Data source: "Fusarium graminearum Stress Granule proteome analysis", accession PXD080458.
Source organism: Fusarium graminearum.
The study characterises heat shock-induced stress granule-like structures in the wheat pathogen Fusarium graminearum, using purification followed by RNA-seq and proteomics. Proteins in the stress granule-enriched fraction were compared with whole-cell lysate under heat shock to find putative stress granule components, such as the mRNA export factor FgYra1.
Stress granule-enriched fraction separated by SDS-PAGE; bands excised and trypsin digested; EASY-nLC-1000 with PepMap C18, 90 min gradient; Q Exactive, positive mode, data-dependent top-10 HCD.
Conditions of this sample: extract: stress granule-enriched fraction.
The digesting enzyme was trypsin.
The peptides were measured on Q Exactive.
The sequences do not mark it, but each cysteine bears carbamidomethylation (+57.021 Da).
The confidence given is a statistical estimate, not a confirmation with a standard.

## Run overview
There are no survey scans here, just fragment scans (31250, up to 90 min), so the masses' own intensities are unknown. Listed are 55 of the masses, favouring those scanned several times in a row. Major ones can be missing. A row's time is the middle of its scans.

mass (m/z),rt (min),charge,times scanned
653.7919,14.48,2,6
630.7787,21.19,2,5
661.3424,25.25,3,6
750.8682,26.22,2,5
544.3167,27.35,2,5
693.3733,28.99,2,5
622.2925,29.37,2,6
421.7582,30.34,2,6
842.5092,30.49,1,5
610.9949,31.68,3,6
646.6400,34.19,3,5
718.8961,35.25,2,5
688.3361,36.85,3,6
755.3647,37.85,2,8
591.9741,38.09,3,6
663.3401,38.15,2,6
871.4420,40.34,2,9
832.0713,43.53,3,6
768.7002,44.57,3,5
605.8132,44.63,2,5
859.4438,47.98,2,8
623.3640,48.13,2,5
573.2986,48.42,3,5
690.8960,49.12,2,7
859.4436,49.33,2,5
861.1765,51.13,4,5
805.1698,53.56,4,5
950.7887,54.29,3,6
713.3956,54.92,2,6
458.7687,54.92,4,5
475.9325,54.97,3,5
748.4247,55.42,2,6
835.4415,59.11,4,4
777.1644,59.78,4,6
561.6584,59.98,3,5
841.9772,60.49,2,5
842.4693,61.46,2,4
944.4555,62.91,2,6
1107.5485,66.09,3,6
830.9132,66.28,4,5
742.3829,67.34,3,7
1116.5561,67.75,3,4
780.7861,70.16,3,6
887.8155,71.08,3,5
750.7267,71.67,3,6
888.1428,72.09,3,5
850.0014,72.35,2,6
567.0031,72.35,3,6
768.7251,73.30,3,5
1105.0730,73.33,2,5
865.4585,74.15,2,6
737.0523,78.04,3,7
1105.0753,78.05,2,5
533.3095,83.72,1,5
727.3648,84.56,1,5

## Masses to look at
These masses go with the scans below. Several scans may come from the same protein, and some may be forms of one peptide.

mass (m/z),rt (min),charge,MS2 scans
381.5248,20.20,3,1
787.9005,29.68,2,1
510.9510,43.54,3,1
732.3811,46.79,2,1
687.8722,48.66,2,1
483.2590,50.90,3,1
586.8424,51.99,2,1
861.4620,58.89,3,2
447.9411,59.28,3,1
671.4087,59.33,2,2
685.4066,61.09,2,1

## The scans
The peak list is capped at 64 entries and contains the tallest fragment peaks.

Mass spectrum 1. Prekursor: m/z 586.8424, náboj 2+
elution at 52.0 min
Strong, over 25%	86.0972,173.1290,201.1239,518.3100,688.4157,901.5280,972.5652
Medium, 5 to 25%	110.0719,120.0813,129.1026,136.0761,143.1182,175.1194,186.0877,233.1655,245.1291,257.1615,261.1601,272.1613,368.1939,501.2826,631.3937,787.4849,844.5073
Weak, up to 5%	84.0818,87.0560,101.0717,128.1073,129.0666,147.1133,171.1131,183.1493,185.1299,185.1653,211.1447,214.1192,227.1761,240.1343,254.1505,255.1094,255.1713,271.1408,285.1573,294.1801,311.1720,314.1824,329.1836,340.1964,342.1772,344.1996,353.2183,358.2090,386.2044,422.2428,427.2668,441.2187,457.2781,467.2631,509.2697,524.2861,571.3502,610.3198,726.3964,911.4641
Top hit: SLAGGVGIPFVR
Match probability: 0.99
Assignments:
175.1194  y1
518.3100  y4
631.3937  y5
688.4157  y6
787.4849  y7
844.5073  y8
901.5280  y9
972.5652  y10
201.1239  b2
272.1613  b3
329.1836  b4
386.2044  b5
257.1615  y2-NH3
501.2826  y4-NH3
254.1505  b3-H2O
311.1720  b4-H2O
368.1939  b5-H2O
467.2631  b6-H2O
524.2861  b7-H2O
173.1290  a2
358.2090  a5
101.0717  internal-AG-CO
129.0666  internal-AG
143.1182  internal-GI-CO
171.1131  internal-GI
183.1493  internal-IP-CO
185.1299  internal-LA
186.0877  internal-AGG
211.1447  internal-IP
214.1192  internal-GGV
245.1291  internal-PF
271.1408  internal-GGVG
285.1573  internal-AGGV
344.1996  internal-PFV
86.0972  imm L/I
120.0813  imm F

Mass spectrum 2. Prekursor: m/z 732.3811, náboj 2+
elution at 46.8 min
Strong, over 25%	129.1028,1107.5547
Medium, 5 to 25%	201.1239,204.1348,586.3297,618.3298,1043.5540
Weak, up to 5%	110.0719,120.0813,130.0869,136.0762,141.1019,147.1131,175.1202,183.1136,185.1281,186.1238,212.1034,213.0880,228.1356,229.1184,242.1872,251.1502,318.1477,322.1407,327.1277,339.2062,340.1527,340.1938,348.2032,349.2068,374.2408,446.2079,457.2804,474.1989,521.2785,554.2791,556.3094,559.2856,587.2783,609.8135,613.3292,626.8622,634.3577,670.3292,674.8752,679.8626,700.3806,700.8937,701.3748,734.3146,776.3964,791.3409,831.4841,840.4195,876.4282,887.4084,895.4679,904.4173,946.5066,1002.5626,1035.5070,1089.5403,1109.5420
Top hit: DIKPDNFLM[+15.9949]GIGK
Match probability: 0.99
Assignments:
147.1131  y1
204.1348  y2
374.2408  y4
521.2785  y5
634.3577  y6
895.4679  y8
1107.5547  y10
554.2791  y10(2+)
618.3298  y11(2+)
674.8752  y12(2+)
229.1184  b2
129.1028  y1-H2O
130.0869  y1-NH3
186.1238  y2-H2O
457.2804  y5-CH4SO
946.5066  y9-CH4SO
1043.5540  y10-CH4SO
1089.5403  y10-H2O
586.3297  y11-CH4SO(2+)
609.8135  y11-NH3(2+)
339.2062  b3-H2O
201.1239  a2
700.3806  parent-CH4SO(2+)
228.1356  internal-GIG
318.1477  internal-LM[+15.9949]G
474.1989  internal-PDNF
734.3146  internal-PDNFLM[+15.9949]
120.0813  imm F

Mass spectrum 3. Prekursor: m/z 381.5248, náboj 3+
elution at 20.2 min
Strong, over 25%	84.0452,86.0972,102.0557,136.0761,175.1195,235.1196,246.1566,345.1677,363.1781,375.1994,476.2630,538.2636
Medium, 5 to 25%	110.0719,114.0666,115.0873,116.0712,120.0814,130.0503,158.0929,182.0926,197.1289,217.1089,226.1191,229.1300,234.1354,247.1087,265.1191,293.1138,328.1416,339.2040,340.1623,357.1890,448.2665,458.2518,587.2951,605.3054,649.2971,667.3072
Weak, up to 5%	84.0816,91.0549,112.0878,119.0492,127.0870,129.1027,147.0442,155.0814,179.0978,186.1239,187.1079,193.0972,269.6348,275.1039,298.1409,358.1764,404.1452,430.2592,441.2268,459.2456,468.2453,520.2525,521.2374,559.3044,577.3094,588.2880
Top hit: HPQLEYEAR
Match probability: 0.99
Assignments:
175.1195  y1
246.1566  y2
375.1994  y3
538.2636  y4
269.6348  y4(2+)
667.3072  y5
235.1196  b2
363.1781  b3
182.0926  b3(2+)
476.2630  b4
605.3054  b5
158.0929  y1-NH3
229.1300  y2-NH3
357.1890  y3-H2O
358.1764  y3-NH3
179.0978  y3-H2O(2+)
520.2525  y4-H2O
521.2374  y4-NH3
649.2971  y5-H2O
217.1089  b2-H2O
345.1677  b3-H2O
458.2518  b4-H2O
587.2951  b5-H2O
448.2665  a4
577.3094  a5
226.1191  internal-PQ
265.1191  internal-EY-CO
275.1039  internal-EY-H2O
293.1138  internal-EY
339.2040  internal-PQL
468.2453  internal-PQLE
84.0452  imm E-H2O
86.0972  imm L/I
102.0557  imm E
110.0719  imm H
112.0878  imm R-NH3
136.0761  imm Y

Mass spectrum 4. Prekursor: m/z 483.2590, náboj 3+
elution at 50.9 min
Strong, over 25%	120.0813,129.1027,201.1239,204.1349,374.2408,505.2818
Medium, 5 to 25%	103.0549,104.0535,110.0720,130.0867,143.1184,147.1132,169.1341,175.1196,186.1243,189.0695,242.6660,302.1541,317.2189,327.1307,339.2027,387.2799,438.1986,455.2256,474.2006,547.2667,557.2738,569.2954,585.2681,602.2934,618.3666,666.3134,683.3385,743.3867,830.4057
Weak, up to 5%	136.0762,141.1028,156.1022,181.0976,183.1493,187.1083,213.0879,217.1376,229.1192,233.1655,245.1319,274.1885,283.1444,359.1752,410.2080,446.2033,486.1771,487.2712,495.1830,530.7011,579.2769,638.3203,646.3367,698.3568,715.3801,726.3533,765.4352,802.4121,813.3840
Relative to scan 2, this peptide measures about 15.99 Da lighter. Recurring here: scan 2's b2, y1, y2 and y4. Moved by the same mass: scan 2's y5 to 505.2818, y6 to 618.3666.
Top hit: DIKPDNFLMGIGK
Match probability: 0.99
Assignments:
147.1132  y1
204.1349  y2
317.2189  y3
374.2408  y4
505.2818  y5
618.3666  y6
765.4352  y7
229.1192  b2
569.2954  b5
683.3385  b6
830.4057  b7
129.1027  y1-H2O
130.0867  y1-NH3
186.1243  y2-H2O
187.1083  y2-NH3
339.2027  b3-H2O
666.3134  b6-NH3
813.3840  b7-NH3
557.2738  b10-H2O(2+)
201.1239  a2
802.4121  a7
189.0695  internal-MG
213.0879  internal-PD
217.1376  internal-LM-CO
245.1319  internal-LM
302.1541  internal-LMG
327.1307  internal-PDN
359.1752  internal-MGIG
455.2256  internal-KPDN
474.2006  internal-PDNF
104.0535  imm M
120.0813  imm F

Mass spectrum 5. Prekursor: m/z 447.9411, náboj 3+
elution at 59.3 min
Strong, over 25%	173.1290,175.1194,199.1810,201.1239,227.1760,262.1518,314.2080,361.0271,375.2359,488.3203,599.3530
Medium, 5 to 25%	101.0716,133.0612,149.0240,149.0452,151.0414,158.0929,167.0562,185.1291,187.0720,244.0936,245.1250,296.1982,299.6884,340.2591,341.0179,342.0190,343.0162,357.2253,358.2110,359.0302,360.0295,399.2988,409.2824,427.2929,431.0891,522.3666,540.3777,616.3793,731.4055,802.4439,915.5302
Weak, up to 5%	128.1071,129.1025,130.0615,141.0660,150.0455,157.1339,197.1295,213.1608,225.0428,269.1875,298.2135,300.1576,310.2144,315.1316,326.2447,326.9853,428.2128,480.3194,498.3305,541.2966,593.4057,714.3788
Top hit: TVLLLADQLISR
Match probability: 0.99
Assignments:
175.1194  y1
262.1518  y2
375.2359  y3
488.3203  y4
616.3793  y5
731.4055  y6
802.4439  y7
915.5302  y8
201.1239  b2
314.2080  b3
427.2929  b4
540.3777  b5
158.0929  y1-NH3
245.1250  y2-NH3
357.2253  y3-H2O
358.2110  y3-NH3
599.3530  y5-NH3
299.6884  y5-H2O(2+)
714.3788  y6-NH3
296.1982  b3-H2O
409.2824  b4-H2O
522.3666  b5-H2O
593.4057  b6-H2O
173.1290  a2
399.2988  a4
157.1339  internal-LA-CO
185.1291  internal-LA
187.0720  internal-AD
199.1810  internal-LL-CO
213.1608  internal-VL
227.1760  internal-LL
244.0936  internal-DQ
298.2135  internal-LLA
300.1576  internal-LAD
315.1316  internal-ADQ
326.2447  internal-VLL
340.2591  internal-LLL
428.2128  internal-LADQ
101.0716  imm Q

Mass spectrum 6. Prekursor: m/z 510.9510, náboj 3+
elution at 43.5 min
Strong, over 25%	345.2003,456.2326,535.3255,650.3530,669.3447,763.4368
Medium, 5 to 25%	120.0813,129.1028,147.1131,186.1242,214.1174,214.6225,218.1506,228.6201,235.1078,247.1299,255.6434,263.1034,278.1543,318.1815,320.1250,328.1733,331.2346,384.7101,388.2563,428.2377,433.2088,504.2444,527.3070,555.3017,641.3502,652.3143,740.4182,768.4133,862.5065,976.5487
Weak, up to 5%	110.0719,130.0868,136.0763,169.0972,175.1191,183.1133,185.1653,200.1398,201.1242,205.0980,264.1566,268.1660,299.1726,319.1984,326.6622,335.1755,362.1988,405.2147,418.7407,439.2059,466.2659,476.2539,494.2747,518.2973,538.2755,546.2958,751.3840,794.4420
Top hit: RGNQVNVIDFGLAK
Match probability: 0.99
Assignments:
147.1131  y1
218.1506  y2
331.2346  y3
388.2563  y4
535.3255  y5
268.1660  y5(2+)
650.3530  y6
763.4368  y7
862.5065  y8
976.5487  y9
328.1733  b3
456.2326  b4
228.6201  b4(2+)
555.3017  b5
278.1543  b5(2+)
669.3447  b6
335.1755  b6(2+)
768.4133  b7
384.7101  b7(2+)
129.1028  y1-H2O
130.0868  y1-NH3
200.1398  y2-H2O
201.1242  y2-NH3
518.2973  y5-NH3
439.2059  b4-NH3
538.2755  b5-NH3
652.3143  b6-NH3
326.6622  b6-NH3(2+)
751.3840  b7-NH3
428.2377  a4
527.3070  a5
641.3502  a6
740.4182  a7
186.1242  internal-VN-CO
205.0980  internal-FG
214.1174  internal-VN
235.1078  internal-DF-CO
263.1034  internal-DF
318.1815  internal-FGL
320.1250  internal-DFG
433.2088  internal-IDFG
120.0813  imm F

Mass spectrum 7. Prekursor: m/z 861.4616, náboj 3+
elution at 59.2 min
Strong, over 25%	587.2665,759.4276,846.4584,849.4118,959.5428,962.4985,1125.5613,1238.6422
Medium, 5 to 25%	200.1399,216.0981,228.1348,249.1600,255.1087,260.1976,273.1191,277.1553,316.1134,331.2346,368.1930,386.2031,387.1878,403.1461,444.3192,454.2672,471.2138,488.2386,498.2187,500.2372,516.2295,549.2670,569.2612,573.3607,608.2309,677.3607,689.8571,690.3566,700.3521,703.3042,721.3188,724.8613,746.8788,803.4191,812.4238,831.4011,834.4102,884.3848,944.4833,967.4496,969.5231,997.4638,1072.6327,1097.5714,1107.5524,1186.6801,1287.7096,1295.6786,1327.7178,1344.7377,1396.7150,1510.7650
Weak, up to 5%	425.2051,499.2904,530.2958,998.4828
Top hit: KIGSGSFGDIYLGTNIISGEEIAIK
Match probability: 0.99
Assignments:
260.1976  y2
331.2346  y3
444.3192  y4
573.3607  y5
759.4276  y7
846.4584  y8
959.5428  y9
1072.6327  y10
1186.6801  y11
1287.7096  y12
1344.7377  y13
530.2958  b6
677.3607  b7
849.4118  b9
425.2051  b9(2+)
962.4985  b10
1125.5613  b11
1238.6422  b12
1295.6786  b13
1396.7150  b14
1510.7650  b15
812.4238  b16(2+)
1327.7178  y13-NH3
831.4011  b9-H2O
944.4833  b10-H2O
1107.5524  b11-H2O
689.8571  b14-H2O(2+)
746.8788  b15-H2O(2+)
803.4191  b16-H2O(2+)
1097.5714  a11
200.1399  internal-NI-CO
216.0981  internal-TN
228.1348  internal-NI
249.1600  internal-IY-CO
255.1087  internal-GTN-H2O
273.1191  internal-GTN
277.1553  internal-IY
316.1134  internal-GEE
386.2031  internal-LGTN
387.1878  internal-ISGE
403.1461  internal-SGEE
690.3566  b14-H2O(2+) M+1

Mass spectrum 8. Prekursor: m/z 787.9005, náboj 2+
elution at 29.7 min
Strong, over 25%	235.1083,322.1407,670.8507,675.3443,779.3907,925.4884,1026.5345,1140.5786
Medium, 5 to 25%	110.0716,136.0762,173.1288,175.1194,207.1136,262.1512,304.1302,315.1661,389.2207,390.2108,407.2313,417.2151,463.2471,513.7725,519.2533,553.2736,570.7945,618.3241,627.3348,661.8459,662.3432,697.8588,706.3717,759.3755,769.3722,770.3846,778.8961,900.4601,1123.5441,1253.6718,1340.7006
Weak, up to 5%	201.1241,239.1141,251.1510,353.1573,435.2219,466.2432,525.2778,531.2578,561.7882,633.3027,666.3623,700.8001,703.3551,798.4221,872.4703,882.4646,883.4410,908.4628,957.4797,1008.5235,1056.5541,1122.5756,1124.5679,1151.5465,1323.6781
Top hit: YASINTHLGVEQSR
Match probability: 0.99
Assignments:
175.1194  y1
262.1512  y2
390.2108  y3
519.2533  y4
618.3241  y5
675.3443  y6
925.4884  y8
463.2471  y8(2+)
1026.5345  y9
513.7725  y9(2+)
1140.5786  y10
570.7945  y10(2+)
1253.6718  y11
627.3348  y11(2+)
1340.7006  y12
670.8507  y12(2+)
706.3717  y13(2+)
235.1083  b2
322.1407  b3
435.2219  b4
900.4601  b8
957.4797  b9
1056.5541  b10
908.4628  y8-NH3
1008.5235  y9-H2O
1122.5756  y10-H2O
1123.5441  y10-NH3
561.7882  y10-H2O(2+)
1323.6781  y12-NH3
661.8459  y12-H2O(2+)
662.3432  y12-NH3(2+)
697.8588  y13-NH3(2+)
304.1302  b3-H2O
417.2151  b4-H2O
531.2578  b5-H2O
769.3722  b7-H2O
883.4410  b8-NH3
207.1136  a2
407.2313  a4
872.4703  a8
778.8961  parent-H2O(2+)
779.3907  parent-NH3(2+)
173.1288  internal-SI-CO
201.1241  internal-SI
239.1141  internal-TH
251.1510  internal-HL
315.1661  internal-SIN
353.1573  internal-NTH
466.2432  internal-INTH
110.0716  imm H
136.0762  imm Y

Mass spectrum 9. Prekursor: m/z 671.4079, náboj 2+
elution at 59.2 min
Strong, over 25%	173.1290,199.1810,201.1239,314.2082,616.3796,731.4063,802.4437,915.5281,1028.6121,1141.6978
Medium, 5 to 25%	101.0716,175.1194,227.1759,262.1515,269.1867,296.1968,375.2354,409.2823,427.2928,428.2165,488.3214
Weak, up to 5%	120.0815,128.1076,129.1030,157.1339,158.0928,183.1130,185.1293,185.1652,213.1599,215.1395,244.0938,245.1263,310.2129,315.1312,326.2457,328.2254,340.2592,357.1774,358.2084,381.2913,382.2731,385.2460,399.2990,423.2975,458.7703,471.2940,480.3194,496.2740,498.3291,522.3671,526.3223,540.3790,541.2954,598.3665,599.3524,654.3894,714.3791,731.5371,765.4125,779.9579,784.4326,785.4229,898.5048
Same neutral mass as scan 5, in a different charge state and at about the same time. Shared peaks include that scan's y1, y2, y3, y4, y5, y6, y7 and y8.
Top hit: TVLLLADQLISR
Match probability: 0.99
Assignments:
175.1194  y1
262.1515  y2
375.2354  y3
488.3214  y4
616.3796  y5
731.4063  y6
802.4437  y7
915.5281  y8
1028.6121  y9
1141.6978  y10
201.1239  b2
314.2082  b3
427.2928  b4
540.3790  b5
158.0928  y1-NH3
245.1263  y2-NH3
358.2084  y3-NH3
471.2940  y4-NH3
598.3665  y5-H2O
599.3524  y5-NH3
714.3791  y6-NH3
784.4326  y7-H2O
785.4229  y7-NH3
898.5048  y8-NH3
183.1130  b2-H2O
296.1968  b3-H2O
409.2823  b4-H2O
522.3671  b5-H2O
173.1290  a2
399.2990  a4
157.1339  internal-LA-CO
185.1293  internal-LA
185.1652  internal-VL-CO
199.1810  internal-LL-CO
213.1599  internal-VL
227.1759  internal-LL
244.0938  internal-DQ
315.1312  internal-ADQ
326.2457  internal-VLL
340.2592  internal-LLL
357.1774  internal-DQL
428.2165  internal-LADQ
101.0716  imm Q

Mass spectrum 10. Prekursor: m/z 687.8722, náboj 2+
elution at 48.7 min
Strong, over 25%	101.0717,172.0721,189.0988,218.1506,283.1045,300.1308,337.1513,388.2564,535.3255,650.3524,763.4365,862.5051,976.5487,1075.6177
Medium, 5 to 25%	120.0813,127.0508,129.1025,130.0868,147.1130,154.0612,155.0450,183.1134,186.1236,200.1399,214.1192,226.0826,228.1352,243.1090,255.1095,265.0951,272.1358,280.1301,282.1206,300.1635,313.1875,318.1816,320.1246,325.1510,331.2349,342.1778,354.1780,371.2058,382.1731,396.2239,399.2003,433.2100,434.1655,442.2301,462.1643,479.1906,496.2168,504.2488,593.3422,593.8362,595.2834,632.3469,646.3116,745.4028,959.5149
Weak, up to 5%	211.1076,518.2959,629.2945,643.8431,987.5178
Compared with scan 6, the neutral mass is about 156.10 Da lighter. Shared peaks include that scan's y2, y3, y4, y5, y6, y7, y8 and y9. Shifted by that mass: that scan's b3 to 172.0721 (b2 here), b4 to 300.1308 (b3 here), b5 to 399.2003 (b4 here).
Top hit: GNQVNVIDFGLAK
Match probability: 0.99
Assignments:
147.1130  y1
218.1506  y2
331.2349  y3
388.2564  y4
535.3255  y5
650.3524  y6
763.4365  y7
862.5051  y8
976.5487  y9
1075.6177  y10
172.0721  b2
300.1308  b3
399.2003  b4
129.1025  y1-H2O
130.0868  y1-NH3
200.1399  y2-H2O
518.2959  y5-NH3
632.3469  y6-H2O
959.5149  y9-NH3
593.3422  y11-H2O(2+)
154.0612  b2-H2O
155.0450  b2-NH3
282.1206  b3-H2O
283.1045  b3-NH3
382.1731  b4-NH3
496.2168  b5-NH3
595.2834  b6-NH3
272.1358  a3
371.2058  a4
186.1236  internal-VN-CO
214.1192  internal-VN
228.1352  internal-QV
243.1090  internal-NQ
313.1875  internal-VNV
318.1816  internal-FGL
320.1246  internal-DFG
342.1778  internal-NQV
433.2100  internal-IDFG
442.2301  internal-NVID
101.0717  imm Q
120.0813  imm F

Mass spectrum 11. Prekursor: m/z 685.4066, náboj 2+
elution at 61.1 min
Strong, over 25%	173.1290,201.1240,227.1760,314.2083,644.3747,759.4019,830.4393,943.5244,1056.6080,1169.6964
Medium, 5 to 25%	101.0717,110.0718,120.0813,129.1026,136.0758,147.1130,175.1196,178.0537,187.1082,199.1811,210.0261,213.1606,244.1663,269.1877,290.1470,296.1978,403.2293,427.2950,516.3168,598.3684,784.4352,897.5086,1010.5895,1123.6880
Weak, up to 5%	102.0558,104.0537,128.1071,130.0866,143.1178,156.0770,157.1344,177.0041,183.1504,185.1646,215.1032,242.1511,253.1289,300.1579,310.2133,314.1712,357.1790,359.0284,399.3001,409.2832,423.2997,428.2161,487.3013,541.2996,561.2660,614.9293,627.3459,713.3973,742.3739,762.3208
Against scan 5, this peptide measures about 28.00 Da heavier. Shared peaks include that scan's b2, b3, b4 and y1. Moved by the same mass: scan 5's y2 to 290.1470, y3 to 403.2293, y4 to 516.3168, y5 to 644.3747, y6 to 759.4019.
Top hit: TVLLLADQLIS[+27.9949]R
Match probability: 0.90
Assignments:
175.1196  y1
290.1470  y2
403.2293  y3
516.3168  y4
644.3747  y5
759.4019  y6
830.4393  y7
943.5244  y8
1056.6080  y9
1169.6964  y10
201.1240  b2
314.2083  b3
427.2950  b4
627.3459  y5-NH3
742.3739  y6-NH3
296.1978  b3-H2O
409.2832  b4-H2O
173.1290  a2
399.3001  a4
185.1646  internal-VL-CO
199.1811  internal-LL-CO
213.1606  internal-VL
227.1760  internal-LL
242.1511  internal-QL
300.1579  internal-LAD
357.1790  internal-DQL
428.2161  internal-LADQ
101.0717  imm Q

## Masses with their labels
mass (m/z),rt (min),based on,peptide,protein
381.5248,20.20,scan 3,HPQLEYEAR,non-specific serine/threonine protein kinase (A0A2H3G1G2)
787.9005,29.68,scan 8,YASINTHLGVEQSR,non-specific serine/threonine protein kinase (A0A2H3G1G2)
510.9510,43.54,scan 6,RGNQVNVIDFGLAK,non-specific serine/threonine protein kinase (A0A2H3G1G2)
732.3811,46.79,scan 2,DIKPDNFLM[+15.9949]GIGK,non-specific serine/threonine protein kinase (A0A2H3G1G2)
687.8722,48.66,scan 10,GNQVNVIDFGLAK,non-specific serine/threonine protein kinase (A0A2H3G1G2)
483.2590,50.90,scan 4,DIKPDNFLMGIGK,non-specific serine/threonine protein kinase (A0A2H3G1G2)
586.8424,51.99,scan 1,SLAGGVGIPFVR,non-specific serine/threonine protein kinase (A0A2H3G1G2)
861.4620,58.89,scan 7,KIGSGSFGDIYLGTNIISGEEIAIK,non-specific serine/threonine protein kinase (A0A2H3G1G2)
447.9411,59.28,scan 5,TVLLLADQLISR,non-specific serine/threonine protein kinase (A0A2H3G1G2)
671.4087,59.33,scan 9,TVLLLADQLISR,non-specific serine/threonine protein kinase (A0A2H3G1G2)
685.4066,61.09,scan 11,TVLLLADQLIS[+27.9949]R,non-specific serine/threonine protein kinase (A0A2H3G1G2)

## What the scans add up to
- Scans 1, 2, 3, 4, 5, 6, 7, 8, 9, 10 and 11: 8 peptides of non-specific serine/threonine protein kinase (FUG_LOCUS55333, A0A2H3G1G2, Gibberella zeae). These scans cover residues 17-41, 49-57, 61-72, 107-118, 131-157 and 182-195 of its 371 residues.